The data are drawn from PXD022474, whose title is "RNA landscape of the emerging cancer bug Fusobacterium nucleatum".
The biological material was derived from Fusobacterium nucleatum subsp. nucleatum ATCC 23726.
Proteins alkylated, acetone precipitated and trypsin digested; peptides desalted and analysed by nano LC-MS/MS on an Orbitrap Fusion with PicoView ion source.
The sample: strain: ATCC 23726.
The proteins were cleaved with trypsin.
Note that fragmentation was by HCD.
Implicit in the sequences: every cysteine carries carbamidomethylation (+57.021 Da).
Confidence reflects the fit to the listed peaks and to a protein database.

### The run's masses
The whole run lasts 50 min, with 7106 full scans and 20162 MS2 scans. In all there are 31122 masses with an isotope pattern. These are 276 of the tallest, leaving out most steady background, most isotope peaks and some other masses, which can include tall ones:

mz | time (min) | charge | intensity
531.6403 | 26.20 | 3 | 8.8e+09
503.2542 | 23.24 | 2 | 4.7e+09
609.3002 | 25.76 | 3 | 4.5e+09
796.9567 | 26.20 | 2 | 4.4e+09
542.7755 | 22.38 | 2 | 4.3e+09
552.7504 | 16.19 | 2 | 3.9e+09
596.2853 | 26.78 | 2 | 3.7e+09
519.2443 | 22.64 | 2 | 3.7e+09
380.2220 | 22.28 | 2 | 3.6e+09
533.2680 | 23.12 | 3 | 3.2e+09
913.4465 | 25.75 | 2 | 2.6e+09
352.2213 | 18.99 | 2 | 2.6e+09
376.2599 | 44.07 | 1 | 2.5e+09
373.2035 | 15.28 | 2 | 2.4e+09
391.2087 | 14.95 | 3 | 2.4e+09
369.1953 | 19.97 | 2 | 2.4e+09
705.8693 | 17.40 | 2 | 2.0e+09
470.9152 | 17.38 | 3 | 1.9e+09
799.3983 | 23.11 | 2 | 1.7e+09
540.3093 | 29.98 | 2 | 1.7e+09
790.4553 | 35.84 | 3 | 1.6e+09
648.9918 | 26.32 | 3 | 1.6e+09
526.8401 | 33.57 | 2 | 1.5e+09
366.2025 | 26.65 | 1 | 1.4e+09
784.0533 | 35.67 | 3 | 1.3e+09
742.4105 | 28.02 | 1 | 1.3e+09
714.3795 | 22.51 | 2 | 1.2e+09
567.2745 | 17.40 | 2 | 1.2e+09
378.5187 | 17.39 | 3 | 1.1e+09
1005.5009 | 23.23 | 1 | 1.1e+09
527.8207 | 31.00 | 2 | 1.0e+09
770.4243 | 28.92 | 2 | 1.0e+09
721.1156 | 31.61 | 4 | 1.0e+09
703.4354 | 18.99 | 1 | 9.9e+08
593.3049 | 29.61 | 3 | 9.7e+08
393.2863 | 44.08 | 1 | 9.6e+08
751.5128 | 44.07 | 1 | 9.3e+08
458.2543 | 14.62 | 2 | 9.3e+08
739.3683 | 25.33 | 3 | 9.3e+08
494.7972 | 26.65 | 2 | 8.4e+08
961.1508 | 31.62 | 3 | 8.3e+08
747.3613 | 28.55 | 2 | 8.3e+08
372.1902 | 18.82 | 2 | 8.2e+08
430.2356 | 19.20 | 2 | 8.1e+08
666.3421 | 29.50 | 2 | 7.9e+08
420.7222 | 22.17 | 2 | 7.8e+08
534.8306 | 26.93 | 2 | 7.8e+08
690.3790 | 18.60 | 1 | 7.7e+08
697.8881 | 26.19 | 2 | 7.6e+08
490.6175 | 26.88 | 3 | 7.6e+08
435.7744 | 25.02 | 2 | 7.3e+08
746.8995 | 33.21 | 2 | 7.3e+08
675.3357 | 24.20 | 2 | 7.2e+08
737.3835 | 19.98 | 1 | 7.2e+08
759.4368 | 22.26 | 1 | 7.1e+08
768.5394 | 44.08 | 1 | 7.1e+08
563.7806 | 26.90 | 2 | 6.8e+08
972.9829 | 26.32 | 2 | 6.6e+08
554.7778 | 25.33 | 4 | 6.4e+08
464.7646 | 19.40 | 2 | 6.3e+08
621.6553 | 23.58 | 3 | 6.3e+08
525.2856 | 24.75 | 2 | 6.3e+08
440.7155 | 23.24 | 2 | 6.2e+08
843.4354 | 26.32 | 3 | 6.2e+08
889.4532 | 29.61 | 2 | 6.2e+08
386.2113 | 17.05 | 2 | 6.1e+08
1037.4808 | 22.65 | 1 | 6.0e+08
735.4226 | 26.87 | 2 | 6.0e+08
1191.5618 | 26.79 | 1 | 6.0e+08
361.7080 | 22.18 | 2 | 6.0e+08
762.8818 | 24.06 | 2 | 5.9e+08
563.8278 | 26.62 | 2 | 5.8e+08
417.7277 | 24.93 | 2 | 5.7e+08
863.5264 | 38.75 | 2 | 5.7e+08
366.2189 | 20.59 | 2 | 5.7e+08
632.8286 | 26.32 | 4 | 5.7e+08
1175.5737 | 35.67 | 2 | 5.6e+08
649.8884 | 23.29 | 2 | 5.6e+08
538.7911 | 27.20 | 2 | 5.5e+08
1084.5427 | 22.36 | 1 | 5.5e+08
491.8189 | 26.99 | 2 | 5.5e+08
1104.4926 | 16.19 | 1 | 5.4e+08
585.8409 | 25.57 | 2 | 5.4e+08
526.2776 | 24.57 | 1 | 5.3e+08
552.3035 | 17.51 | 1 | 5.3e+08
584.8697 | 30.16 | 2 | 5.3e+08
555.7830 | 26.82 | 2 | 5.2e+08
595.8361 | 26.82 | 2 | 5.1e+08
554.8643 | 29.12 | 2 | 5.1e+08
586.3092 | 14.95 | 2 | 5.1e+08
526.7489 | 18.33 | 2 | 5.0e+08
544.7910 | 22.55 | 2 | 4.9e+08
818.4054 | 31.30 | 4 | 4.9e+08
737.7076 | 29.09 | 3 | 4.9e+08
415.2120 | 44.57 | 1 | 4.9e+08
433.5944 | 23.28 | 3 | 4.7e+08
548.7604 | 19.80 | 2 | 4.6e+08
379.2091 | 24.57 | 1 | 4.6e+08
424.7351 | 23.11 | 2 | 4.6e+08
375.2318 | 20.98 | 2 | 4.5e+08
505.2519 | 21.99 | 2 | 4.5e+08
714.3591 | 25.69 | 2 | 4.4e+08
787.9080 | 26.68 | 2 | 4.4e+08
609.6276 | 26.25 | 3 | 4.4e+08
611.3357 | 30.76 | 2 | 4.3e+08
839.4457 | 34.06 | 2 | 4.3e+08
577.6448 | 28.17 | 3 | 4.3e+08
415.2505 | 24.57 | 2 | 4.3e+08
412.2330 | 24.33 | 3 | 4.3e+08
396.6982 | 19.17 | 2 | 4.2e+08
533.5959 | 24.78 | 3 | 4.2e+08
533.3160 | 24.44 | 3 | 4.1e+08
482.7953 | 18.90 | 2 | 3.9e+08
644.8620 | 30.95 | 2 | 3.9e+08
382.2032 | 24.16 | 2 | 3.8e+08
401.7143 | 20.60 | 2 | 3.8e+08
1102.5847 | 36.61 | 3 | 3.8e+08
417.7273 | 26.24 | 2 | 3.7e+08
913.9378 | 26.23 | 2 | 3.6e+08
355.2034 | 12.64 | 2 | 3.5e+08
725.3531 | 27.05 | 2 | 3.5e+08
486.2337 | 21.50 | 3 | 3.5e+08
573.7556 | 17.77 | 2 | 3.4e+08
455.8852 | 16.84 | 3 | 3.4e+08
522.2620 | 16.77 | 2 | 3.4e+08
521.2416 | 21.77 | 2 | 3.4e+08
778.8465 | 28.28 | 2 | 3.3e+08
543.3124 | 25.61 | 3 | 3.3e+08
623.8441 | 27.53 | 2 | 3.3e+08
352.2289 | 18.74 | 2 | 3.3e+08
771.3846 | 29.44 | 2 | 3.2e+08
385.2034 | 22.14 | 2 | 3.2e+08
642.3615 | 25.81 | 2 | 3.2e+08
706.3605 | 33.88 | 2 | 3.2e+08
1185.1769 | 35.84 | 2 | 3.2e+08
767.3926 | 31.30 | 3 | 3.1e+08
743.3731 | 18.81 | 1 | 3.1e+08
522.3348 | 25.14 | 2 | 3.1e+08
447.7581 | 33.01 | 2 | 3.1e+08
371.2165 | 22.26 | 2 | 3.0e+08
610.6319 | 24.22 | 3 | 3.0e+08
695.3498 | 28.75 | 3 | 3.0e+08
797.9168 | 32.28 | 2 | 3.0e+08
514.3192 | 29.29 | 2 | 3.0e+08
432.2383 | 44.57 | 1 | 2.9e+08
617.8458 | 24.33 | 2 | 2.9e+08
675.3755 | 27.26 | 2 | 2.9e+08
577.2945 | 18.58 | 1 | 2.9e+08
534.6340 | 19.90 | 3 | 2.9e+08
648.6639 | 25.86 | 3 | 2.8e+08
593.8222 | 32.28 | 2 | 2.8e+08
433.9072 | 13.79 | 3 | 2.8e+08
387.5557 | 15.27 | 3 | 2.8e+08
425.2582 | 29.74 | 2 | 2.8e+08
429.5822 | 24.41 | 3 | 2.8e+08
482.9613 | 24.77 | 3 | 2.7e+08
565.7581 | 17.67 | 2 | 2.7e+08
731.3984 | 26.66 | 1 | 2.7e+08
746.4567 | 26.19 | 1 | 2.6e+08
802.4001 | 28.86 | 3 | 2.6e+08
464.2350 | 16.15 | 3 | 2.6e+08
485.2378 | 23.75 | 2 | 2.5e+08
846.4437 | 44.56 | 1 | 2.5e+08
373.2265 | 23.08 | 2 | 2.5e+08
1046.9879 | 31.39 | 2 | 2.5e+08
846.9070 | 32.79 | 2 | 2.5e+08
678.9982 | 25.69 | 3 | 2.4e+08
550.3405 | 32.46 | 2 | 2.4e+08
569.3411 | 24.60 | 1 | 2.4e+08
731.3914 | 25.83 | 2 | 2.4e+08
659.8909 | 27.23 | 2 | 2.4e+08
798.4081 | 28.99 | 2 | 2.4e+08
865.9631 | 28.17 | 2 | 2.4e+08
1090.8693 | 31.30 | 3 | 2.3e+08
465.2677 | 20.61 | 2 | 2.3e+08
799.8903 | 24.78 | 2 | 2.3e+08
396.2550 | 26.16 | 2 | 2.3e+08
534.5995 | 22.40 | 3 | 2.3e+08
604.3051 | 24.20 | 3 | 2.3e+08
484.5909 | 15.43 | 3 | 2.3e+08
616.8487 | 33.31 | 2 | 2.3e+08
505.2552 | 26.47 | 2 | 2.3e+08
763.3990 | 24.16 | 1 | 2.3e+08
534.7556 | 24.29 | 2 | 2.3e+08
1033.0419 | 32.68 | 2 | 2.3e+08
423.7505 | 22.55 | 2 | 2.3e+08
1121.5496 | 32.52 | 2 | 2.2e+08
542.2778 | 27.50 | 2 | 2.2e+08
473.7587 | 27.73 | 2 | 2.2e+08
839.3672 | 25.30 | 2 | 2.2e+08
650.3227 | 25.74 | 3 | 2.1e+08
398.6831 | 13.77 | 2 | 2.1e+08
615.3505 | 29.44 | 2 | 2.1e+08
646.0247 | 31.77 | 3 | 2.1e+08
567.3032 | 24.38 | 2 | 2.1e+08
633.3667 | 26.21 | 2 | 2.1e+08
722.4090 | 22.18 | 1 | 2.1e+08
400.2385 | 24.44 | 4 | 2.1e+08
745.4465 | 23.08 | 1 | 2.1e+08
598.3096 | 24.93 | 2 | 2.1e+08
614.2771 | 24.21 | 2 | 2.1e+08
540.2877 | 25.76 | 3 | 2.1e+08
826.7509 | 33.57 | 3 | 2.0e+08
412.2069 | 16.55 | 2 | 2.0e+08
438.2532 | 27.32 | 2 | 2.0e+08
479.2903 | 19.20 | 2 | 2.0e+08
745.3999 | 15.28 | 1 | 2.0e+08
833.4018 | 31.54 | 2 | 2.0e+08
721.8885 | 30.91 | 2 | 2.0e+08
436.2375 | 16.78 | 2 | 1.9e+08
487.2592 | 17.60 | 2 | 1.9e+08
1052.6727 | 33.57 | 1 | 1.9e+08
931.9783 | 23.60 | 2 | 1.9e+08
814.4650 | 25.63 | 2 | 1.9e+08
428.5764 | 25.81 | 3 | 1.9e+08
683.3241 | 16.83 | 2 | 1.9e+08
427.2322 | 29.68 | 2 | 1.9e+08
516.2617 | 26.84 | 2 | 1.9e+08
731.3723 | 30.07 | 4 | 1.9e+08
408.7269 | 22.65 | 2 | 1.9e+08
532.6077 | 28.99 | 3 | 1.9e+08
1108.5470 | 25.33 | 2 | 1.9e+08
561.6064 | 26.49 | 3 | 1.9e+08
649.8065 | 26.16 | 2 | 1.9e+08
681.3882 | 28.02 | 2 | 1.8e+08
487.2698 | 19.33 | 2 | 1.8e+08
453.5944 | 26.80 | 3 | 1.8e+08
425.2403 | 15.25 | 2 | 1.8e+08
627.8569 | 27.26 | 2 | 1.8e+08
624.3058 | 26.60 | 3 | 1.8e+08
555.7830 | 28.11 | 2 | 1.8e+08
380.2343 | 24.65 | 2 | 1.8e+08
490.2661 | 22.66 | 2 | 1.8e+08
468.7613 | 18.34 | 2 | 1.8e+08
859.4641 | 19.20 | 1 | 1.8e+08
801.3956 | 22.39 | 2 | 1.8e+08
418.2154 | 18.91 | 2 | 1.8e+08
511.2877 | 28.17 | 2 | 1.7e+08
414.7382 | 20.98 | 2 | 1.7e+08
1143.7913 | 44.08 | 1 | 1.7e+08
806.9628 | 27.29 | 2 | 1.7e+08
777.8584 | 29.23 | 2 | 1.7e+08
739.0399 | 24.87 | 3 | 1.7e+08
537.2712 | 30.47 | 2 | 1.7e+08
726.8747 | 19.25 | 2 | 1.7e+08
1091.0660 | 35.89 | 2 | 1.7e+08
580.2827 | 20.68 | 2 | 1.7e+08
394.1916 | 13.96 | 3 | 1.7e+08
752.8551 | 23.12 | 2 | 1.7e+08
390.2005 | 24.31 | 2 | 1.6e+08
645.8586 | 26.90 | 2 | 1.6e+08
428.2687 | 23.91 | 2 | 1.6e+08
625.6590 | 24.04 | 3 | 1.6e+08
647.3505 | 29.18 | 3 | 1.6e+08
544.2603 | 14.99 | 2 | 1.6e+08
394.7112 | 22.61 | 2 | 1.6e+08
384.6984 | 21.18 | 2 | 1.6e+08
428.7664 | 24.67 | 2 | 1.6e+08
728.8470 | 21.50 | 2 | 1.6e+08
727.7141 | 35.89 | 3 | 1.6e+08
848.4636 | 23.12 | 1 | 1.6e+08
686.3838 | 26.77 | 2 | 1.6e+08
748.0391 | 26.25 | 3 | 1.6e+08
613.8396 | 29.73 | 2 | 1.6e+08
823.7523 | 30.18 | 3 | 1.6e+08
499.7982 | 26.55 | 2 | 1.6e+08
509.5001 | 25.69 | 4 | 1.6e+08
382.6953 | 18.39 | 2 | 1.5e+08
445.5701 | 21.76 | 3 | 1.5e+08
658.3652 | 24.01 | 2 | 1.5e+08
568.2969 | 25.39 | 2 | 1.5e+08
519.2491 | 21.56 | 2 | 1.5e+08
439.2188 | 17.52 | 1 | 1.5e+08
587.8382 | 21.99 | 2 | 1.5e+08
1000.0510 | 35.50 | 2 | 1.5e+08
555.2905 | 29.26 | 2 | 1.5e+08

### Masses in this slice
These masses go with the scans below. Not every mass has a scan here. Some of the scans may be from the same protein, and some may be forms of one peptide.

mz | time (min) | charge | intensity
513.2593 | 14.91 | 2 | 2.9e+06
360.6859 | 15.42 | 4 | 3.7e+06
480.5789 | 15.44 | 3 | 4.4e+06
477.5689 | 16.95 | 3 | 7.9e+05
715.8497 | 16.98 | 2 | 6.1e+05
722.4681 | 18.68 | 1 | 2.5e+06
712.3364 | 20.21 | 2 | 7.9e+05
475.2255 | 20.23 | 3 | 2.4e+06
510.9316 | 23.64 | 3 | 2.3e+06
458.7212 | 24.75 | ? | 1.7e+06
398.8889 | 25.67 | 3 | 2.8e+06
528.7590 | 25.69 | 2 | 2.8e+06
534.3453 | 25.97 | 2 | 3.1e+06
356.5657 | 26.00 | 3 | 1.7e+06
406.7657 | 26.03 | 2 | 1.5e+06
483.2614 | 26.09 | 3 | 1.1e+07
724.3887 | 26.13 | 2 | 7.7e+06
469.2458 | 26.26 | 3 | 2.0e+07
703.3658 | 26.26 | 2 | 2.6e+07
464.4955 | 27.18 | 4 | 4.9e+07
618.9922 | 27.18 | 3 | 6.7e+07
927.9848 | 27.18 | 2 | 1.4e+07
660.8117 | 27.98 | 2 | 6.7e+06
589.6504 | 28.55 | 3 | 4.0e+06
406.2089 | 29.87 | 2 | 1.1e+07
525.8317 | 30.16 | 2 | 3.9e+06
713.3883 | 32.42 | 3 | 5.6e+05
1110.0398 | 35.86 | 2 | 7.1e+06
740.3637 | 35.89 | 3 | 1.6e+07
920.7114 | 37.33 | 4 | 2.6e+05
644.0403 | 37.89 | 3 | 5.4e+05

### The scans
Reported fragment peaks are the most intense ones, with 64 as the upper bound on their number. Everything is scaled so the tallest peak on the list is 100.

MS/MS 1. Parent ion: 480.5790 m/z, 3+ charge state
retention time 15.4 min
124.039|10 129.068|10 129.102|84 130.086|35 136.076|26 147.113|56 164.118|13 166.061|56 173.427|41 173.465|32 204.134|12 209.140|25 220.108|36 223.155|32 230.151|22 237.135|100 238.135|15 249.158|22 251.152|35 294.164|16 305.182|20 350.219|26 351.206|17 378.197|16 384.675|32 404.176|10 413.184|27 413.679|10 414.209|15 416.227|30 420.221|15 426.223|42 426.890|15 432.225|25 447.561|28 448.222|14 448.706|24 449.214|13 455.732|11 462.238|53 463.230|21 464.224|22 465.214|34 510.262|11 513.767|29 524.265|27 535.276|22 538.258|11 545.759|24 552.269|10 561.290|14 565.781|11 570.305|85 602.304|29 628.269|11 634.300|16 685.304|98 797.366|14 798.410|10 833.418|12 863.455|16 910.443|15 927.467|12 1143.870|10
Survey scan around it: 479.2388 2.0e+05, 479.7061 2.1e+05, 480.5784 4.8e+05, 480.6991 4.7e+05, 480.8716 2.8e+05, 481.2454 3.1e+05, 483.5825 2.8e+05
Top hit: VHLYHRPNEM[Oxidation]K
Estimated probability: 0.90
Source protein: Putative alanine racemase (HMPREF0397_1525, D5RE90)
Interpreted peaks: y1 = 147.113 | y7 2+ = 464.224 | y8 2+ = 545.759 | y9 2+ = 602.304 | b2 = 237.135 | b3 = 350.219 | y1-H2O = 129.102 | y1-NH3 = 130.086 | y2-CH4SO = 230.151 | y7-CH4SO = 863.455 | y7-CH4SO 2+ = 432.225 | y9-CH4SO 2+ = 570.305 | a2 = 209.140 | imm. Y = 136.076

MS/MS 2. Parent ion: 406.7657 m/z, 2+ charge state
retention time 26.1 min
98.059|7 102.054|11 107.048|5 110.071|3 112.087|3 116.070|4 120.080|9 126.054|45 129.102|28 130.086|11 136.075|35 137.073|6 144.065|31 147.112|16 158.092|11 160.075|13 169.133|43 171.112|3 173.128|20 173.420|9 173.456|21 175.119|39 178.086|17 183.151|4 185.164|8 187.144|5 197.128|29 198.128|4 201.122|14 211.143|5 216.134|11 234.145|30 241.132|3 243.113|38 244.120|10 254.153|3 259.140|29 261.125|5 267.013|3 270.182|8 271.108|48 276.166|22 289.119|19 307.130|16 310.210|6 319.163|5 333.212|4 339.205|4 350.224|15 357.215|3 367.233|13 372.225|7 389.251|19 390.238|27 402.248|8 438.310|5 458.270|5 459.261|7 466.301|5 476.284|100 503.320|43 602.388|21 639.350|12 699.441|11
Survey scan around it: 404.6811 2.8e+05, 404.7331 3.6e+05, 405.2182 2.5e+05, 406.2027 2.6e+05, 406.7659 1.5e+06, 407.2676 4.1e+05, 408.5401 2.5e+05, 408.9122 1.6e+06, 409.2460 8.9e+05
Top hit: IPVIGVSK
Estimated probability: 0.99
Source protein: Putative NADH oxidase (HMPREF0397_0612, D5RBM7)
Interpreted peaks: y1 = 147.112 | y2 = 234.145 | y3 = 333.212 | y4 = 390.238 | y5 = 503.320 | y6 = 602.388 | y7 = 699.441 | y7 2+ = 350.224 | b2 = 211.143 | b3 = 310.210 | y1-H2O = 129.102 | y1-NH3 = 130.086 | y2-H2O = 216.134 | y4-H2O = 372.225 | a2 = 183.151 | internal-VIG = 270.182 | internal-IGVS = 357.215 | internal-PVIG = 367.233 | internal-PVIGV = 466.301

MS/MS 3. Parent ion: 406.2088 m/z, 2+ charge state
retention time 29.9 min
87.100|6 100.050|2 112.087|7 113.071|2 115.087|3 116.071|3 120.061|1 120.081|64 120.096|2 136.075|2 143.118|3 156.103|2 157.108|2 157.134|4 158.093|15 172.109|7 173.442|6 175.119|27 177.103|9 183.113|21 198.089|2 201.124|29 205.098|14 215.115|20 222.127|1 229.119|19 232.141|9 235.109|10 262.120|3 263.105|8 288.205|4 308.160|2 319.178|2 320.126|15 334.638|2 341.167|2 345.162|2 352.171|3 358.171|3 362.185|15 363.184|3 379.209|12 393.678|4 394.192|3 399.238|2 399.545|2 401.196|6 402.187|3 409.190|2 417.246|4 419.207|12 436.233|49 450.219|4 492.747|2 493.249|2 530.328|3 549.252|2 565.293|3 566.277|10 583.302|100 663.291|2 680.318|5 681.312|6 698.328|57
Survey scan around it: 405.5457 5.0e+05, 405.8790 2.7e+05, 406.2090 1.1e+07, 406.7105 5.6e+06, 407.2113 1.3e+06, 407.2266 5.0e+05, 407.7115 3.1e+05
Top hit: IDFGFGR
Estimated probability: 0.99
Source protein: Putative alanine racemase (HMPREF0397_1525, D5RE90)
Interpreted peaks: y1 = 175.119 | y2 = 232.141 | y3 = 379.209 | y4 = 436.233 | y5 = 583.302 | y6 = 698.328 | b2 = 229.119 | y1-H2O = 157.108 | y1-NH3 = 158.093 | y2-NH3 = 215.115 | y3-NH3 = 362.185 | y4-NH3 = 419.207 | y5-NH3 = 566.277 | y6-H2O = 680.318 | a2 = 201.124 | internal-FG-CO = 177.103 | internal-FG = 205.098 | internal-DF-CO = 235.109 | internal-GFG = 262.120 | internal-DF = 263.105 | internal-DFG = 320.126 | internal-FGFG = 409.190 | imm. R-NH3 = 112.087 | imm. F = 120.081

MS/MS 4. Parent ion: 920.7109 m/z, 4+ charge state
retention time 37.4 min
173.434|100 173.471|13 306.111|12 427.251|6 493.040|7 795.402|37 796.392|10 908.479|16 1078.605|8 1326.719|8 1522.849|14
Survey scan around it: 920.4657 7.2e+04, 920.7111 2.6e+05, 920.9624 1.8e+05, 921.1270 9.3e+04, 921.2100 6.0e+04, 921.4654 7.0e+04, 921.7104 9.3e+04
Top hit: TGM[Oxidation]LTYGLQEAGFYDHDLKPVFTGLIGYVDSVR picked at isotope +1
Estimated probability: 0.60
Source protein: Putative alanine racemase (HMPREF0397_1525, D5RE90), if the peptide is right
Interpreted peaks: y7 = 795.402 | y8 = 908.479 | y10 = 1078.605 | y12 = 1326.719 | y14 = 1522.849 | b3 = 306.111

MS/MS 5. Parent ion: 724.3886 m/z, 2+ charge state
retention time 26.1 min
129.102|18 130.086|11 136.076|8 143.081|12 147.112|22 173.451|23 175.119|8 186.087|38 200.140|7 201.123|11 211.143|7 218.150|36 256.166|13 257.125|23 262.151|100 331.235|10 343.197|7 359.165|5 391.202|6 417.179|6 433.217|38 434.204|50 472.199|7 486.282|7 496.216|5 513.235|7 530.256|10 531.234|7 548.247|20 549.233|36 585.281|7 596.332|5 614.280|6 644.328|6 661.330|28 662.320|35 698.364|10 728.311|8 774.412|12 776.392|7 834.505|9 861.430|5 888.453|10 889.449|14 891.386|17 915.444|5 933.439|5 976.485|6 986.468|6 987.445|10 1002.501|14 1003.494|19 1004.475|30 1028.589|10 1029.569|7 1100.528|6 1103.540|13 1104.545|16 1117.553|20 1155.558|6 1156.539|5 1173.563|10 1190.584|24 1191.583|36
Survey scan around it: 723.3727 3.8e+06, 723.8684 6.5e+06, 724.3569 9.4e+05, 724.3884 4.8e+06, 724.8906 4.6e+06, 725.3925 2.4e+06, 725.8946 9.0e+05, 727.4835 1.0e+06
Top hit: ANAYGHNYLLIAK
Estimated probability: 0.99
Source protein: Putative alanine racemase (HMPREF0397_1525, D5RE90)
Interpreted peaks: y1 = 147.112 | y2 = 218.150 | y3 = 331.235 | y7 = 834.505 | y8 2+ = 486.282 | y9 = 1028.589 | y10 2+ = 596.332 | b2 = 186.087 | b3 = 257.125 | b6 = 614.280 | b7 = 728.311 | b8 = 891.386 | b9 = 1004.475 | b10 = 1117.553 | y1-H2O = 129.102 | y1-NH3 = 130.086 | y2-H2O = 200.140 | y2-NH3 = 201.123 | b9-NH3 = 987.445 | b10-NH3 = 1100.528 | imm. Y = 136.076

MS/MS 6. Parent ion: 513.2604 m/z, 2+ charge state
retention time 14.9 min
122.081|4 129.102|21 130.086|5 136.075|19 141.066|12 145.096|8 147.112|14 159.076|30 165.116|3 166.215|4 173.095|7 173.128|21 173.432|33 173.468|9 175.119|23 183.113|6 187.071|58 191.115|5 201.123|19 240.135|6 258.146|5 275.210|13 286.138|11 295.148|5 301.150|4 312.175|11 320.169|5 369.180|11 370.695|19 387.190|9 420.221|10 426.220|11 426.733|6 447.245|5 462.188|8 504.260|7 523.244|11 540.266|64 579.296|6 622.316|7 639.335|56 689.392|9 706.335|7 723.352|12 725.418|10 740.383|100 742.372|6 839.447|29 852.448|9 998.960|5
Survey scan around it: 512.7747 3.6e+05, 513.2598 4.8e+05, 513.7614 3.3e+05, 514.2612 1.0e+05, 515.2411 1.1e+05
Top hit: GEVTVNNHR
Estimated probability: 0.99
Source protein: Outer membrane autotransporter barrel domain protein (HMPREF0397_1639, D5REK4)
Interpreted peaks: y1 = 175.119 | y2 = 312.175 | y3 = 426.220 | y4 = 540.266 | y5 = 639.335 | y5 2+ = 320.169 | y6 = 740.383 | y6 2+ = 370.695 | y7 = 839.447 | y7 2+ = 420.221 | b2 = 187.071 | b3 = 286.138 | b4 = 387.190 | y2-NH3 = 295.148 | y4-NH3 = 523.244 | y5-NH3 = 622.316 | y6-NH3 = 723.352 | b4-H2O = 369.180 | a2 = 159.076 | a3 = 258.146 | precursor-H2O 2+ = 504.260 | internal-VT-CO = 173.128 | internal-VT-H2O = 183.113 | internal-VT = 201.123

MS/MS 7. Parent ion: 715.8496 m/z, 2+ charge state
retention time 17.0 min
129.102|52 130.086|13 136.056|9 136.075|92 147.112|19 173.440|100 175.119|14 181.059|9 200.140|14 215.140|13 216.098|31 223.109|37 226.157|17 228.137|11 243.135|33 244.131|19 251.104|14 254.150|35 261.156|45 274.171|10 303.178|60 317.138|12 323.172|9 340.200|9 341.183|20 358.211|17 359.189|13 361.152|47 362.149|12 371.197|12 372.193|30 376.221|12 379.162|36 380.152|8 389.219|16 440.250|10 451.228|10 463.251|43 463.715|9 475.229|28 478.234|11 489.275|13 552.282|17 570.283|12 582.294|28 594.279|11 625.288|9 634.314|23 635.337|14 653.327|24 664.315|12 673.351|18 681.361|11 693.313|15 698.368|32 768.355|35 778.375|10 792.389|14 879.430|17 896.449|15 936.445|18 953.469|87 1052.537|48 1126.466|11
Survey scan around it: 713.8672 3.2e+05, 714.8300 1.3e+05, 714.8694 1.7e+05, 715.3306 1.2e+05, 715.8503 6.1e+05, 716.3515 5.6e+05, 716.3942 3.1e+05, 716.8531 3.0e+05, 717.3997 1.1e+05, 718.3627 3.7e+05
Top hit: YSQVGKDTYQNK
Estimated probability: 0.99
Source protein: Outer membrane autotransporter barrel domain protein (HMPREF0397_1639, D5REK4)
Interpreted peaks: y1 = 147.112 | y2 = 261.156 | y3 = 389.219 | y4 = 552.282 | y5 = 653.327 | y6 = 768.355 | y7 = 896.449 | y8 = 953.469 | y9 = 1052.537 | y11 2+ = 634.314 | b2 = 251.104 | b3 = 379.162 | b4 = 478.234 | b7 = 778.375 | b8 = 879.430 | y1-H2O = 129.102 | y1-NH3 = 130.086 | y2-NH3 = 244.131 | y3-NH3 = 372.193 | y8-NH3 = 936.445 | y10-NH3 2+ = 582.294 | b3-H2O = 361.152 | b6-H2O 2+ = 323.172 | a2 = 223.109 | internal-QV-CO = 200.140 | internal-SQ = 216.098 | internal-QV = 228.137 | imm. Y = 136.075

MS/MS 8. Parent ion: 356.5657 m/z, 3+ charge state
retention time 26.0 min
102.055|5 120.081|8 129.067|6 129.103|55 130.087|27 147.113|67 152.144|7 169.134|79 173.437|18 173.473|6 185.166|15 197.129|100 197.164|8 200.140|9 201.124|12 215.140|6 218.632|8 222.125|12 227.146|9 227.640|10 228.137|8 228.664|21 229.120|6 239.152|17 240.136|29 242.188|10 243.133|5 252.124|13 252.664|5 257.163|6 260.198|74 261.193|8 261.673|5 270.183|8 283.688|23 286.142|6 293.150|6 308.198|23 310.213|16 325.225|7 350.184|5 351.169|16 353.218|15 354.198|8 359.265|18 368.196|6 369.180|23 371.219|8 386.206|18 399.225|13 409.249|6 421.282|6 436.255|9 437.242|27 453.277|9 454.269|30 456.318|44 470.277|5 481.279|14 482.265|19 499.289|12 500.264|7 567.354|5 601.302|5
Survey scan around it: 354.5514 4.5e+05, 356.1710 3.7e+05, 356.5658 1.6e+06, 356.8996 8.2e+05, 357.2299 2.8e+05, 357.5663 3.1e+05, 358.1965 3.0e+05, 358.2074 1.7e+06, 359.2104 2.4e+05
Top hit: QKELLPVIK
Estimated probability: 0.99
Source protein: Putative alanine racemase (HMPREF0397_1525, D5RE90)
Interpreted peaks: y1 = 147.113 | y2 = 260.198 | y3 = 359.265 | y4 = 456.318 | y4 2+ = 228.664 | b2 = 257.163 | b3 = 386.206 | b4 = 499.289 | y1-H2O = 129.103 | y1-NH3 = 130.087 | y2-H2O = 242.188 | b2-H2O = 239.152 | b2-NH3 = 240.136 | b3-H2O = 368.196 | b3-NH3 = 369.180 | b4-H2O = 481.279 | b4-NH3 = 482.265 | internal-LPV = 310.213 | imm. E = 102.055

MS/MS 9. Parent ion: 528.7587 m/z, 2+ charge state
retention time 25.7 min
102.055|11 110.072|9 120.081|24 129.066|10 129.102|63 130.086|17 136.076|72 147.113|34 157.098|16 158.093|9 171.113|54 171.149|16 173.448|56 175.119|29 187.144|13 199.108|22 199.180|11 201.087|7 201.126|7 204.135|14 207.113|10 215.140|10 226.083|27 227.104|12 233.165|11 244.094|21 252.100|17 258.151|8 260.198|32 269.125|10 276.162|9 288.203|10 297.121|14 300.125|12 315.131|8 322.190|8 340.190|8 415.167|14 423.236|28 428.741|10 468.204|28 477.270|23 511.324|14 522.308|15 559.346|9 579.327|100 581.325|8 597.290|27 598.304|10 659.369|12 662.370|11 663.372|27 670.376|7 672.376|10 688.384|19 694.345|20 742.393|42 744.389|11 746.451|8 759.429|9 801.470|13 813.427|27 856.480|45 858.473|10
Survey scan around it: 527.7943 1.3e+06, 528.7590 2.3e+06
Top hit: ENAYGVTFR
Estimated probability: 0.99
Source protein: Outer membrane autotransporter barrel domain protein (HMPREF0397_1639, D5REK4)
Interpreted peaks: y1 = 175.119 | y2 = 322.190 | y3 = 423.236 | y4 = 522.308 | y5 = 579.327 | y6 = 742.393 | y7 = 813.427 | b2 = 244.094 | b3 = 315.131 | y1-NH3 = 158.093 | b2-H2O = 226.083 | b3-H2O = 297.121 | a1 = 102.055 | imm. F = 120.081 | imm. Y = 136.076

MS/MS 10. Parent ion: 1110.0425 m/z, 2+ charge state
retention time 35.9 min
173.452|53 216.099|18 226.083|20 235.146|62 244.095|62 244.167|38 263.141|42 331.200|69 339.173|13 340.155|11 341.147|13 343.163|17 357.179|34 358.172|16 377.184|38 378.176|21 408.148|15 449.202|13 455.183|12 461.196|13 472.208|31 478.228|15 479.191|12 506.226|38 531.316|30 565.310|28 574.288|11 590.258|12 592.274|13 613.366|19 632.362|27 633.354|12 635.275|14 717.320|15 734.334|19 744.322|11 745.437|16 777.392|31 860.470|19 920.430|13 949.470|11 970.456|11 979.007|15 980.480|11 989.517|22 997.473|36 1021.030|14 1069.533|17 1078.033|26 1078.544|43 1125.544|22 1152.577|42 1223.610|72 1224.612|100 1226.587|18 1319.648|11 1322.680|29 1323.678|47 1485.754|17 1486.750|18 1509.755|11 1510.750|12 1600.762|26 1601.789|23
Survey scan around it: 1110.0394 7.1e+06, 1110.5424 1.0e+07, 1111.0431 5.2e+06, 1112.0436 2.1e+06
Top hit: YVNELDYVAYEDLTSISPK
Estimated probability: 0.99
Source protein: Putative alanine racemase (HMPREF0397_1525, D5RE90)
Interpreted peaks: y2 = 244.167 | y3 = 331.200 | y5 = 531.316 | y6 = 632.362 | y7 = 745.437 | y8 = 860.470 | y9 = 989.517 | y10 = 1152.577 | y11 = 1223.610 | y12 = 1322.680 | y13 = 1485.754 | y14 = 1600.762 | b2 = 263.141 | b3 = 377.184 | b4 = 506.226 | b6 = 734.334 | y17-NH3 2+ = 970.456 | b6-NH3 = 717.320 | a2 = 235.146 | a4 = 478.228 | internal-VNE = 343.163 | internal-NEL = 357.179 | internal-DYVA = 449.202 | internal-NELD = 472.208 | y11 isotope = 1224.612 | y13 isotope = 1486.750

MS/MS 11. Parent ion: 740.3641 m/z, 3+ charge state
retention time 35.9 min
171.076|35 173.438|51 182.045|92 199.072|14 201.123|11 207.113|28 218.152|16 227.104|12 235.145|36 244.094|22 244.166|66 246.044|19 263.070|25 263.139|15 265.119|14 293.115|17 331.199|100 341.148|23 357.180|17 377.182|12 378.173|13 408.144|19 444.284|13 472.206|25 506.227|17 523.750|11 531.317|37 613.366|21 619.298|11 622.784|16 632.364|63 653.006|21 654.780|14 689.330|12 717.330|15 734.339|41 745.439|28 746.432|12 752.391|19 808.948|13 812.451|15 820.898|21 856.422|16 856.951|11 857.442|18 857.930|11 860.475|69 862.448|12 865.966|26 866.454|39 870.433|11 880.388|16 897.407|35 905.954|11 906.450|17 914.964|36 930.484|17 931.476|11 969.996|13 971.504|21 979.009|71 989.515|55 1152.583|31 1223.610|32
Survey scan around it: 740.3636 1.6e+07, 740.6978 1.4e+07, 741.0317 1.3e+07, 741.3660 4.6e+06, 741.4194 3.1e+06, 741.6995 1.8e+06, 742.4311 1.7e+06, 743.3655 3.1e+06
Same neutral mass as scan 10, in a different charge state and at about the same time. Shared peaks include scan 10's y3, y5, y6, y7, y8, y9, y10 and y11.
Top hit: YVNELDYVAYEDLTSISPK
Estimated probability: 0.99
Source protein: Putative alanine racemase (HMPREF0397_1525, D5RE90)
Interpreted peaks: y2 = 244.166 | y3 = 331.199 | y4 = 444.284 | y5 = 531.317 | y6 = 632.364 | y7 = 745.439 | y8 = 860.475 | y9 = 989.515 | y10 = 1152.583 | y11 = 1223.610 | y15 2+ = 857.442 | b2 = 263.139 | b3 = 377.182 | b4 = 506.227 | b6 = 734.339 | b7 = 897.407 | y9-H2O = 971.504 | b7-NH3 = 880.388 | a2 = 235.145 | internal-SI = 201.123 | internal-NE = 244.094 | internal-YE-CO = 265.119 | internal-YE = 293.115 | internal-NEL = 357.180 | internal-YED = 408.144 | internal-NELD = 472.206

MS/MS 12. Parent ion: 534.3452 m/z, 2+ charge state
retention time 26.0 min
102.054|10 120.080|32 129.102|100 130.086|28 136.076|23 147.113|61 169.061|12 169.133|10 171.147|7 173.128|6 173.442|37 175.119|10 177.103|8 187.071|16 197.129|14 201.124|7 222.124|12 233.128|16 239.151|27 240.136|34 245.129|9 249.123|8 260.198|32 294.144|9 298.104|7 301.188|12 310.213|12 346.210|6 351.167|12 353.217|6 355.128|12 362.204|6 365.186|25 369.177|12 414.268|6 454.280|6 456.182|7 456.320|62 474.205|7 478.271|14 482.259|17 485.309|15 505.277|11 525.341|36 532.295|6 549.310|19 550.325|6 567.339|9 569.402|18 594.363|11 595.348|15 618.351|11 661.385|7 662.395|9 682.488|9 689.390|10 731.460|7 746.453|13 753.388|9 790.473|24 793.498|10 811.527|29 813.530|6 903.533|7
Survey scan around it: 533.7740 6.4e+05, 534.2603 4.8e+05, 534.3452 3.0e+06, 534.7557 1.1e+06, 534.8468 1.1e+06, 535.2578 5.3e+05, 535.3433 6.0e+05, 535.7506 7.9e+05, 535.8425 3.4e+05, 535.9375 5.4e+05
The same neutral mass as scan 8, at another charge and at about the same time. Recurring here: that scan's y1, y2 and y4.
Top hit: QKELLPVIK
Estimated probability: 0.99
Source protein: Putative alanine racemase (HMPREF0397_1525, D5RE90)
Interpreted peaks: y1 = 147.113 | y2 = 260.198 | y4 = 456.320 | y5 = 569.402 | y6 = 682.488 | y7 = 811.527 | y1-H2O = 129.102 | y1-NH3 = 130.086 | b2-H2O = 239.151 | b2-NH3 = 240.136 | b3-NH3 = 369.177 | b4-NH3 = 482.259 | b5-H2O = 594.363 | b5-NH3 = 595.348 | b6-H2O 2+ = 346.210 | b7-H2O = 790.473 | precursor-H2O 2+ = 525.341 | internal-PV-CO = 169.133 | internal-PV = 197.129 | internal-LPV = 310.213 | imm. E = 102.054

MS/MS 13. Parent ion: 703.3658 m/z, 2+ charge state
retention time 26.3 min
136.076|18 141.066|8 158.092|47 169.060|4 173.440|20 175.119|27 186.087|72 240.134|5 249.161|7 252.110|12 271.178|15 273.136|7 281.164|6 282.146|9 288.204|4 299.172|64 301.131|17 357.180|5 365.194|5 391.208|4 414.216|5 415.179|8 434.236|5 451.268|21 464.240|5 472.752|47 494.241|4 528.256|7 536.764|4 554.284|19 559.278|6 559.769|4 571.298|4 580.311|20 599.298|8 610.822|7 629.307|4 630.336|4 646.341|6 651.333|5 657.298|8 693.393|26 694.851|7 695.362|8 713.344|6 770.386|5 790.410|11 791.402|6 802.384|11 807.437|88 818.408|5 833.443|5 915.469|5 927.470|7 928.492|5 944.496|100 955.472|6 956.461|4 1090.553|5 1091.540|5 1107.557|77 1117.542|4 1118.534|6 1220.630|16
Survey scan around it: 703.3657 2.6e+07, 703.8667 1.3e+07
Top hit: NALYHNIEYLR
Estimated probability: 0.99
Source protein: Putative alanine racemase (HMPREF0397_1525, D5RE90)
Interpreted peaks: y1 = 175.119 | y2 = 288.204 | y3 = 451.268 | y4 = 580.311 | y5 = 693.393 | y6 = 807.437 | y7 = 944.496 | y7 2+ = 472.752 | y8 = 1107.557 | y8 2+ = 554.284 | y9 2+ = 610.822 | y10 2+ = 646.341 | b2 = 186.087 | b3 = 299.172 | b5 = 599.298 | b6 = 713.344 | b8 = 955.472 | b9 = 1118.534 | b9 2+ = 559.769 | y3-NH3 = 434.236 | y6-NH3 = 790.410 | y7-NH3 = 927.470 | y7-NH3 2+ = 464.240 | b2-NH3 = 169.060 | b3-H2O = 281.164 | b3-NH3 = 282.146 | a2 = 158.092 | a3 = 271.178 | a5 = 571.298 | precursor-NH3 2+ = 694.851 | internal-HN = 252.110 | internal-YH-CO = 273.136 | internal-YH = 301.131 | internal-NIE = 357.180 | internal-HNI = 365.194 | internal-LYH = 414.216 | internal-LYHN = 528.256 | imm. Y = 136.076

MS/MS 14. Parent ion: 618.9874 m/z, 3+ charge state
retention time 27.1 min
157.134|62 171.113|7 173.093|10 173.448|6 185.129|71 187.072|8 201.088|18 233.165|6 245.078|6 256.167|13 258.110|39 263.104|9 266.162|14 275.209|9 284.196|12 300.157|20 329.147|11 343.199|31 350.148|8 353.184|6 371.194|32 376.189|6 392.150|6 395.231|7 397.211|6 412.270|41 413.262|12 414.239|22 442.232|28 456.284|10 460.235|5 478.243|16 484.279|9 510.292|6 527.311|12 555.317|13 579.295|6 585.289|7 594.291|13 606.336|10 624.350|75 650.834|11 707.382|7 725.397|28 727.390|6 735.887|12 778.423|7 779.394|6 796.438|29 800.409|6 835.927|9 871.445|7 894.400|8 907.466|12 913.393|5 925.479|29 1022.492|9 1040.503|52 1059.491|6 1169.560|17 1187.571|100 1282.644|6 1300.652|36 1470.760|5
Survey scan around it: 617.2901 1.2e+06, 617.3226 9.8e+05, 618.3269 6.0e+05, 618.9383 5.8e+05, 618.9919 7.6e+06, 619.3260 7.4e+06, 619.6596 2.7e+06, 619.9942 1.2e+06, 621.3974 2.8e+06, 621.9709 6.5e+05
Top hit: IAAEGLIFDEATPDHKK
Estimated probability: 0.90
Source protein: Elongation factor Ts (tsf, Q8R600)
Interpreted peaks: y2 = 275.209 | y3 = 412.270 | y5 = 624.350 | y6 = 725.397 | y7 = 796.438 | y8 = 925.479 | y9 = 1040.503 | y10 = 1187.571 | y10 2+ = 594.291 | y11 = 1300.652 | y11 2+ = 650.834 | y12 2+ = 707.382 | y13 = 1470.760 | y13 2+ = 735.887 | y14 2+ = 800.409 | y15 2+ = 835.927 | y16 2+ = 871.445 | b2 = 185.129 | b3 = 256.167 | b5 = 442.232 | b6 = 555.317 | y5-H2O = 606.336 | y7-H2O = 778.423 | y8-H2O = 907.466 | y9-H2O = 1022.492 | y10-H2O = 1169.560 | y10-H2O 2+ = 585.289 | y11-H2O = 1282.644 | a2 = 157.134 | a5 = 414.239 | internal-GL = 171.113 | internal-AT = 173.093 | internal-EG = 187.072 | internal-AE = 201.088 | internal-DE = 245.078 | internal-AEG = 258.110 | internal-FD = 263.104 | internal-HK = 266.162 | internal-GLI = 284.196 | internal-EGL = 300.157 | internal-AAEG = 329.147 | internal-PDH = 350.148 | internal-AEGL = 371.194 | internal-IFD = 376.189 | internal-FDE = 392.150 | internal-PDHK = 478.243

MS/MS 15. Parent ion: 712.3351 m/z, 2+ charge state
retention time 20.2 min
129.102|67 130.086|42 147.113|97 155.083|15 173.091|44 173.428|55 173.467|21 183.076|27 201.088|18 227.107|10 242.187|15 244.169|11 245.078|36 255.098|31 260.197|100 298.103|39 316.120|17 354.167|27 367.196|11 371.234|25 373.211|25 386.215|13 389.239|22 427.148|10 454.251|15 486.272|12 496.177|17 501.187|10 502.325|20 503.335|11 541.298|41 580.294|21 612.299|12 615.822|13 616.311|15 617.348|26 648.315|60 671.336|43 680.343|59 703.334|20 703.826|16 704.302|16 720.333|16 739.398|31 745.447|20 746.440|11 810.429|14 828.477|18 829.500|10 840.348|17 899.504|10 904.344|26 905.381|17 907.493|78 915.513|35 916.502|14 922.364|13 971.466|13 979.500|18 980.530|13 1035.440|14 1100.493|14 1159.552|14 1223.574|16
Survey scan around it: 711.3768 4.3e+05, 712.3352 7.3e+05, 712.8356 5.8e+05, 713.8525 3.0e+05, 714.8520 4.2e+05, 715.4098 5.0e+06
Top hit: EADESM[Oxidation]KDIELK
Estimated probability: 0.99
Source protein: Outer membrane autotransporter barrel domain protein (HMPREF0397_1639, D5REK4)
Interpreted peaks: y1 = 147.113 | y2 = 260.197 | y3 = 389.239 | y4 = 502.325 | y5 = 617.348 | y6 = 745.447 | y8 = 979.500 | y10 = 1223.574 | y10 2+ = 612.299 | b2 = 201.088 | b8 = 922.364 | b9 = 1035.440 | y1-H2O = 129.102 | y1-NH3 = 130.086 | y2-H2O = 242.187 | y3-H2O = 371.234 | y8-CH4SO = 915.513 | y10-CH4SO 2+ = 580.294 | b2-H2O = 183.076 | b3-H2O = 298.103 | b4-H2O = 427.148 | b8-H2O = 904.344 | a2 = 173.091 | precursor-H2O 2+ = 703.334 | precursor-NH3 2+ = 703.826

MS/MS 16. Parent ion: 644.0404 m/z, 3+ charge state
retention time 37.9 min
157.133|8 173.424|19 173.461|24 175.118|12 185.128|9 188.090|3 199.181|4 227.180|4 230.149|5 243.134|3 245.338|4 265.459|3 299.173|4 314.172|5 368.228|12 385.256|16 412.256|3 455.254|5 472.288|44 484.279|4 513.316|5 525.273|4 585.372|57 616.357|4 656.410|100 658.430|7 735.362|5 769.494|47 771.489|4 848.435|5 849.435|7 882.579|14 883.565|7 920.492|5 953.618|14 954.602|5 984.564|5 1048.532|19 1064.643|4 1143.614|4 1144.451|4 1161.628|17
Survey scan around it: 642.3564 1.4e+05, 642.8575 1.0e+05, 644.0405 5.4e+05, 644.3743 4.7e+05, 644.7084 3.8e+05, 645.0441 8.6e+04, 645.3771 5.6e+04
Top hit: TKTGLSM[Oxidation]LEALIALSPLR
Estimated probability: 0.99
Source protein: Putative alanine racemase (HMPREF0397_1525, D5RE90)
Interpreted peaks: y1 = 175.118 | y3 = 385.256 | y4 = 472.288 | y5 = 585.372 | y6 = 656.410 | y7 = 769.494 | y8 = 882.579 | y9 = 953.618 | b2 = 230.149 | b7 = 735.362 | b10 = 1048.532 | b11 = 1161.628 | y3-NH3 = 368.228 | y10-H2O = 1064.643 | b3-NH3 = 314.172 | b5-NH3 = 484.279 | b11-H2O = 1143.614 | internal-AL-CO = 157.133 | internal-AL = 185.128 | internal-LE = 243.134

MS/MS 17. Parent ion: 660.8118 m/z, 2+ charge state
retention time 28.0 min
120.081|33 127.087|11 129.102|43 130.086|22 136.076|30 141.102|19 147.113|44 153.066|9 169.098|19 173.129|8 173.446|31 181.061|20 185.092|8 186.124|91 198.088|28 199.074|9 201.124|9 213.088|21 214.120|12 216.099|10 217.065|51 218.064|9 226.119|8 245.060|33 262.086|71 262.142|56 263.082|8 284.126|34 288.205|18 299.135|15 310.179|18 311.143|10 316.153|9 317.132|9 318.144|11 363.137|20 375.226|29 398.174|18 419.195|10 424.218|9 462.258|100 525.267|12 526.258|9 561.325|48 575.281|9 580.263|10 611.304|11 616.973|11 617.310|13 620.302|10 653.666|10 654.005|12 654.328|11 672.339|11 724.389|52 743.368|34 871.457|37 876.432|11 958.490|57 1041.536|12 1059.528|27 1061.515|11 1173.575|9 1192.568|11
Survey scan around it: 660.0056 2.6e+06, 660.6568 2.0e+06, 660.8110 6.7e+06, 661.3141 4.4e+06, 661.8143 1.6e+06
Top hit: M[Oxidation]NTSFYVSLDK
Estimated probability: 0.99
Source protein: Putative alanine racemase (HMPREF0397_1525, D5RE90)
Interpreted peaks: y1 = 147.113 | y2 = 262.142 | y3 = 375.226 | y4 = 462.258 | y5 = 561.325 | y6 = 724.389 | y7 = 871.457 | y8 = 958.490 | y9 = 1059.528 | y10 = 1173.575 | b2 = 262.086 | b3 = 363.137 | y1-H2O = 129.102 | y1-NH3 = 130.086 | y9-H2O = 1041.536 | b2-CH4SO = 198.088 | b2-NH3 = 245.060 | b3-CH4SO = 299.135 | internal-SL-CO = 173.129 | internal-SL = 201.124 | internal-NT = 216.099 | internal-SLD = 316.153 | internal-SFY = 398.174 | imm. F = 120.081 | imm. Y = 136.076
Looks chimeric with: NVPDAYKNTTGFFTNYK (3+), giving b2 = 214.120 | y2 = 310.179 | y3 = 424.218 | y4 = 525.267 | y5 = 672.339 | y7 = 876.432 | y10 = 1192.568

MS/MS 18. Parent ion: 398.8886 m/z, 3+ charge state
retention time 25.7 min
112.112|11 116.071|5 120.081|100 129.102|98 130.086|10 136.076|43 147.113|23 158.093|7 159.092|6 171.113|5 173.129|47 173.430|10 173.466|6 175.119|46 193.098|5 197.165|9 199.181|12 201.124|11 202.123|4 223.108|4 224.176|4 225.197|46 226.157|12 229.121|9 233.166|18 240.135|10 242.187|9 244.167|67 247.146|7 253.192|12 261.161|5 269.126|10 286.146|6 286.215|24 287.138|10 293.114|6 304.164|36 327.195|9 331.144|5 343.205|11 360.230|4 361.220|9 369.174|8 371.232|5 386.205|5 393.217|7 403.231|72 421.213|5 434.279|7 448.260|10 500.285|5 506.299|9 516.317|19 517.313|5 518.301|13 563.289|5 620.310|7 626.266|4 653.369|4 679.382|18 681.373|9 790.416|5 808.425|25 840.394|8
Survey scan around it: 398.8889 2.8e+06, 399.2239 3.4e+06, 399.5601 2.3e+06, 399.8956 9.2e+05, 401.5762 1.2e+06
Top hit: IKIGYGDGFPK
Estimated probability: 0.99
Source protein: Putative alanine racemase (HMPREF0397_1525, D5RE90)
Interpreted peaks: y1 = 147.113 | y2 = 244.167 | y4 = 448.260 | y5 = 563.289 | y6 = 620.310 | y8 = 840.394 | b2 = 242.187 | y1-H2O = 129.102 | y1-NH3 = 130.086 | y2-H2O = 226.157 | b2-H2O = 224.176 | precursor-NH3 3+ = 393.217 | imm. F = 120.081 | imm. Y = 136.076
Looks chimeric with: FLKEYLVER (3+), giving y1 = 175.119 | b2 = 261.161 | y2 = 304.164 | y3 = 403.231 | y4 = 516.317 | b4 = 518.301 | y5 = 679.382 | y6 = 808.425

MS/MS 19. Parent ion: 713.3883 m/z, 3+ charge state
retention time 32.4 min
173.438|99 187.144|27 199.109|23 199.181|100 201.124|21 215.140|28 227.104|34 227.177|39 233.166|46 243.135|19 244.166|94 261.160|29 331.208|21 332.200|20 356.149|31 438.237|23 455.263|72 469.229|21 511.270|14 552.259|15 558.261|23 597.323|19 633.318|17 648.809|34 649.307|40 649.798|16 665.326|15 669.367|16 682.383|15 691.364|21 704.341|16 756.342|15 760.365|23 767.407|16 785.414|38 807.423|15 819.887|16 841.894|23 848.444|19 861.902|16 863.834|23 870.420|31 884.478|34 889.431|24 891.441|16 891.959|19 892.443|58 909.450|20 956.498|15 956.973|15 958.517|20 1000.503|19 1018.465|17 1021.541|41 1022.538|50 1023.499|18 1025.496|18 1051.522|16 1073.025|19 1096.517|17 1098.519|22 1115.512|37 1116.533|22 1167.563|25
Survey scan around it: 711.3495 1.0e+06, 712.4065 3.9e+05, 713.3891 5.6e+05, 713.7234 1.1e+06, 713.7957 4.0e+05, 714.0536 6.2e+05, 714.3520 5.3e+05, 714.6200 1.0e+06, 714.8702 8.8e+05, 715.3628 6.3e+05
Top hit: ILESYGLDILHVSSGVPNPK
Estimated probability: 0.90
Source protein: Putative NADH oxidase (HMPREF0397_0612, D5RBM7)
Interpreted peaks: y2 = 244.166 | y4 = 455.263 | y8 = 785.414 | y9 = 884.478 | y10 = 1021.541 | y10 2+ = 511.270 | y16 2+ = 848.444 | y17 2+ = 891.959 | y18 2+ = 956.498 | b2 = 227.177 | b8 = 891.441 | y4-NH3 = 438.237 | y8-H2O = 767.407 | a2 = 199.181 | y10 isotope = 1022.538

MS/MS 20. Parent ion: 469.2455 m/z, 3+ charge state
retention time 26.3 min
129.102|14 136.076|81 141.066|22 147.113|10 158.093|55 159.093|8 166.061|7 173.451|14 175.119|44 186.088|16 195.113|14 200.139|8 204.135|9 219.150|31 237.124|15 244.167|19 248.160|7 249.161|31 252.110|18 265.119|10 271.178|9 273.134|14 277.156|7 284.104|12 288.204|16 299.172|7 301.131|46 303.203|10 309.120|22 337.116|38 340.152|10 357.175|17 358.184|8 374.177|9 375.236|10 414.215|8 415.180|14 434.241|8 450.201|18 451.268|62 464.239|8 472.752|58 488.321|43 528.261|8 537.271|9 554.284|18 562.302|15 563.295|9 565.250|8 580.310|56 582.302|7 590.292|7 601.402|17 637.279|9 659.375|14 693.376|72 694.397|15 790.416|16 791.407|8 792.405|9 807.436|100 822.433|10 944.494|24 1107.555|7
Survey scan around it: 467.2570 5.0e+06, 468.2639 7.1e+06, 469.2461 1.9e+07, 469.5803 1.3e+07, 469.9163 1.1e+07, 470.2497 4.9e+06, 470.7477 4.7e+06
Same neutral mass as scan 13, in a different charge state and at about the same time. Recurring here: scan 13's y2, y3, y4, y6, y7, y7 2+, y8 and y8 2+.
Top hit: NALYHNIEYLR
Estimated probability: 0.99
Source protein: Putative alanine racemase (HMPREF0397_1525, D5RE90)
Interpreted peaks: y1 = 175.119 | y2 = 288.204 | y3 = 451.268 | y4 = 580.310 | y6 = 807.436 | y7 = 944.494 | y7 2+ = 472.752 | y8 = 1107.555 | y8 2+ = 554.284 | b2 = 186.088 | b3 = 299.172 | b6 2+ = 357.175 | y3-NH3 = 434.241 | y4-H2O = 562.302 | y6-NH3 = 790.416 | y7-NH3 2+ = 464.239 | a2 = 158.093 | a3 = 271.178 | internal-LY-CO = 249.161 | internal-HN = 252.110 | internal-YH-CO = 273.134 | internal-LY = 277.156 | internal-YH = 301.131 | internal-LYH = 414.215 | internal-LYHN = 528.261 | imm. Y = 136.076

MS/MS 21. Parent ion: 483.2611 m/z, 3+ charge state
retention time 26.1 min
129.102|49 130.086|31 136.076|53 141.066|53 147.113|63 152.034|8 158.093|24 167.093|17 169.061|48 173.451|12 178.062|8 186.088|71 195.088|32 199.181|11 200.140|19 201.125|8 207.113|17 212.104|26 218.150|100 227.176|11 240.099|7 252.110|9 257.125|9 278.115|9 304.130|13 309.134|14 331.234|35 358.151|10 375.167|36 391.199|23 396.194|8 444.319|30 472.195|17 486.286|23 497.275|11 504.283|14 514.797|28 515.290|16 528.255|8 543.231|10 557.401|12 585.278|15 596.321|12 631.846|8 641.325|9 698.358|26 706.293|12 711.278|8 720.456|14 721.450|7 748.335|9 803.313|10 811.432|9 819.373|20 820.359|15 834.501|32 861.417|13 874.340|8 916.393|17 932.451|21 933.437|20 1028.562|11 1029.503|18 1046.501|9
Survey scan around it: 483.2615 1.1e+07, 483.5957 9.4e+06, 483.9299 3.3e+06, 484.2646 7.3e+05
The same neutral mass as scan 5, at another charge and at about the same time. The peaks in common include scan 5's b2, b3, y1, y2, y3, y7, y8 2+ and y10 2+.
Top hit: ANAYGHNYLLIAK
Estimated probability: 0.99
Source protein: Putative alanine racemase (HMPREF0397_1525, D5RE90)
Interpreted peaks: y1 = 147.113 | y2 = 218.150 | y3 = 331.234 | y4 = 444.319 | y5 = 557.401 | y6 = 720.456 | y7 = 834.501 | y8 2+ = 486.286 | y9 2+ = 514.797 | y10 2+ = 596.321 | y11 2+ = 631.846 | b2 = 186.088 | b3 = 257.125 | y1-H2O = 129.102 | y1-NH3 = 130.086 | y2-H2O = 200.140 | y2-NH3 = 201.125 | b2-NH3 = 169.061 | b3-NH3 = 240.099 | b7-NH3 = 711.278 | b8-NH3 = 874.340 | a2 = 158.093 | internal-GH-CO = 167.093 | internal-GH = 195.088 | internal-LL-CO = 199.181 | internal-LL = 227.176 | internal-HN = 252.110 | internal-NY = 278.115 | internal-YGH = 358.151 | internal-NYL = 391.199 | internal-YGHN = 472.195 | internal-NYLL = 504.283 | internal-HNYL = 528.255 | imm. Y = 136.076

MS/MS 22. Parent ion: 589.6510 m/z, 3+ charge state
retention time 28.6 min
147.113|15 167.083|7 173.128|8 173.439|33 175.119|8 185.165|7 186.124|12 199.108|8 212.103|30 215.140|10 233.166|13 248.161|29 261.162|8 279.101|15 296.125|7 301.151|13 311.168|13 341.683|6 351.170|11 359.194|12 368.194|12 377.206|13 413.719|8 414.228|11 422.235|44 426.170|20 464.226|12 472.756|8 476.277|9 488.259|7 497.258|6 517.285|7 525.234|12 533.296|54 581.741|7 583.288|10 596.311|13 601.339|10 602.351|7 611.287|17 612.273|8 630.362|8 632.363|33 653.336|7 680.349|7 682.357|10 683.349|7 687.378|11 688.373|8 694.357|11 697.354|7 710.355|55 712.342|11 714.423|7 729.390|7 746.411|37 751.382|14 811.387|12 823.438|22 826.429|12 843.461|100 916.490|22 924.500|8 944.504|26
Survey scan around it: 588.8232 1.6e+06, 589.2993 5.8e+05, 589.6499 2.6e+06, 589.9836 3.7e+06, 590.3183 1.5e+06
Top hit: GKDYFVITPNVGVETK
Estimated probability: 0.99
Source protein: Outer membrane autotransporter barrel domain protein (HMPREF0397_1639, D5REK4)
Interpreted peaks: y1 = 147.113 | y2 = 248.161 | y3 = 377.206 | y4 = 476.277 | y5 = 533.296 | y6 = 632.363 | y7 = 746.411 | y8 = 843.461 | y8 2+ = 422.235 | y9 = 944.504 | y9 2+ = 472.756 | b2 = 186.124 | b3 = 301.151 | b5 = 611.287 | b6 = 710.355 | b7 = 823.438 | b8 = 924.500 | y3-H2O = 359.194 | y7-NH3 = 729.390 | y8-NH3 = 826.429 | y8-NH3 2+ = 413.719 | b14-H2O 2+ = 751.382 | a5 = 583.288 | a6 = 682.357 | internal-TP = 199.108 | internal-PN = 212.103 | internal-IT = 215.140 | internal-DY = 279.101 | internal-PNVG = 368.194 | internal-DYF = 426.170 | internal-DYFV = 525.234 | internal-PNVGVE = 596.311

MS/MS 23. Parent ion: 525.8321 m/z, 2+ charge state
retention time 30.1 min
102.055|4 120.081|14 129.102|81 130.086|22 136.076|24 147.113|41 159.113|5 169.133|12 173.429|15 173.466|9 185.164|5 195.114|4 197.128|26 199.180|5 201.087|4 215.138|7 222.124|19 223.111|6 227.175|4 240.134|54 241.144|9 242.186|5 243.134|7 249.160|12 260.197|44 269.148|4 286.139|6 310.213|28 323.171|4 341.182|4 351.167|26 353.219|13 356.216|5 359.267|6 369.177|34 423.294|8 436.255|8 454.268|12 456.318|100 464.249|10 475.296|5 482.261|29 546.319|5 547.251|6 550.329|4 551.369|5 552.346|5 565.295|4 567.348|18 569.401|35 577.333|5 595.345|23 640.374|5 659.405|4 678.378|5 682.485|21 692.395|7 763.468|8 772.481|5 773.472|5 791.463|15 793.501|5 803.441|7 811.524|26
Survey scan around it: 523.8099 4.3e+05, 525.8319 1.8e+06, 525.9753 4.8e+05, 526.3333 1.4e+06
Relative to scan 8, the neutral mass is about 17.03 Da lighter. The peaks in common include scan 8's y1, y2, y3 and y4. Shifted by that mass: scan 8's b2 to 240.134, b3 to 369.177, b4 to 482.261.
Top hit: [Gln->pyro-Glu]-QKELLPVIK
Estimated probability: 0.99
Source protein: Putative alanine racemase (HMPREF0397_1525, D5RE90)
Interpreted peaks: y1 = 147.113 | y2 = 260.197 | y3 = 359.267 | y4 = 456.318 | y5 = 569.401 | y6 = 682.485 | y7 = 811.524 | b2 = 240.134 | b3 = 369.177 | b4 = 482.261 | b5 = 595.345 | b6 = 692.395 | b7 = 791.463 | y1-H2O = 129.102 | y1-NH3 = 130.086 | y2-H2O = 242.186 | b2-H2O = 222.124 | b2-NH3 = 223.111 | b3-H2O = 351.167 | b4-H2O = 464.249 | b5-H2O = 577.333 | a3 = 341.182 | a4 = 454.268 | a5 = 567.348 | a7 = 763.468 | internal-PV-CO = 169.133 | internal-PV = 197.128 | internal-LL-CO = 199.180 | internal-EL-CO = 215.138 | internal-LL = 227.175 | internal-EL = 243.134 | internal-LPV = 310.213 | internal-ELL = 356.216 | internal-LLPV = 423.294 | imm. E = 102.055

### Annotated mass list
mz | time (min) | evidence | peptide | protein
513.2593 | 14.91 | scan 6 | GEVTVNNHR | Outer membrane autotransporter barrel domain protein (D5REK4)
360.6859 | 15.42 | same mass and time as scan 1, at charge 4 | VHLYHRPNEM[Oxidation]K | Putative alanine racemase (D5RE90)
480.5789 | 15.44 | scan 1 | VHLYHRPNEM[Oxidation]K | Putative alanine racemase (D5RE90)
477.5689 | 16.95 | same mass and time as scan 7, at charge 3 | YSQVGKDTYQNK | Outer membrane autotransporter barrel domain protein (D5REK4)
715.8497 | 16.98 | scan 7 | YSQVGKDTYQNK | Outer membrane autotransporter barrel domain protein (D5REK4)
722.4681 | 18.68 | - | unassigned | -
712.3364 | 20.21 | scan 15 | EADESM[Oxidation]KDIELK | Outer membrane autotransporter barrel domain protein (D5REK4)
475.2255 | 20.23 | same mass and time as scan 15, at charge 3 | EADESM[Oxidation]KDIELK | Outer membrane autotransporter barrel domain protein (D5REK4)
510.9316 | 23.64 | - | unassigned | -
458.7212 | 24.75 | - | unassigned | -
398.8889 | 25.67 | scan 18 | IKIGYGDGFPK | Putative alanine racemase (D5RE90)
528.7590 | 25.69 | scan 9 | ENAYGVTFR | Outer membrane autotransporter barrel domain protein (D5REK4)
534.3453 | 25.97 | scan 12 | QKELLPVIK | Putative alanine racemase (D5RE90)
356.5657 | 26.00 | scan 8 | QKELLPVIK | Putative alanine racemase (D5RE90)
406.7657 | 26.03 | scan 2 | IPVIGVSK | Putative NADH oxidase (D5RBM7)
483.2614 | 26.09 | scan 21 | ANAYGHNYLLIAK | Putative alanine racemase (D5RE90)
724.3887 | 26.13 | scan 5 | ANAYGHNYLLIAK | Putative alanine racemase (D5RE90)
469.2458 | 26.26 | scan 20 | NALYHNIEYLR | Putative alanine racemase (D5RE90)
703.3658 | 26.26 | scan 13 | NALYHNIEYLR | Putative alanine racemase (D5RE90)
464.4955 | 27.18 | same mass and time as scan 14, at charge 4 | IAAEGLIFDEATPDHKK | tsf
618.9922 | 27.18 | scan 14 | IAAEGLIFDEATPDHKK | tsf
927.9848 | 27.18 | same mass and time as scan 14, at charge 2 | IAAEGLIFDEATPDHKK | tsf
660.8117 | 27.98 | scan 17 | M[Oxidation]NTSFYVSLDK | Putative alanine racemase (D5RE90)
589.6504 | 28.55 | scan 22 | GKDYFVITPNVGVETK | Outer membrane autotransporter barrel domain protein (D5REK4)
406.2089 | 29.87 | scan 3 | IDFGFGR | Putative alanine racemase (D5RE90)
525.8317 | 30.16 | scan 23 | [Gln->pyro-Glu]-QKELLPVIK | Putative alanine racemase (D5RE90)
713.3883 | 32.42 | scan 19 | ILESYGLDILHVSSGVPNPK | Putative NADH oxidase (D5RBM7)
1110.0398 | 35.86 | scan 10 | YVNELDYVAYEDLTSISPK | Putative alanine racemase (D5RE90)
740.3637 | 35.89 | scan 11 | YVNELDYVAYEDLTSISPK | Putative alanine racemase (D5RE90)
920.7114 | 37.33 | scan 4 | TGM[Oxidation]LTYGLQEAGFYDHDLKPVFTGLIGYVDSVR picked at isotope +1 (uncertain) | Putative alanine racemase (D5RE90), if the peptide is right
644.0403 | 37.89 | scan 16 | TKTGLSM[Oxidation]LEALIALSPLR | Putative alanine racemase (D5RE90)

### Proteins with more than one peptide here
- Scans 1, 3, 5, 8, 10, 11, 12, 13, 16, 17, 18, 20, 21 and 23: 9 peptides of Putative alanine racemase (HMPREF0397_1525, D5RE90). These scans cover residues 1-22, 26-47, 129-135, 248-266, 273-283 and 321-349 of its 359 residues. Scan 4 may belong here too.
- Scans 2 and 19: 2 peptides of Putative NADH oxidase (HMPREF0397_0612, D5RBM7). These scans cover residues 212-231 and 263-270 of its 314 residues.
- Scans 6, 7, 9, 15 and 22: 5 peptides of Outer membrane autotransporter barrel domain protein (HMPREF0397_1639, D5REK4). These scans cover residues 69-80, 3273-3281, 3285-3296, 3351-3366 and 3432-3440 of its 3461 residues.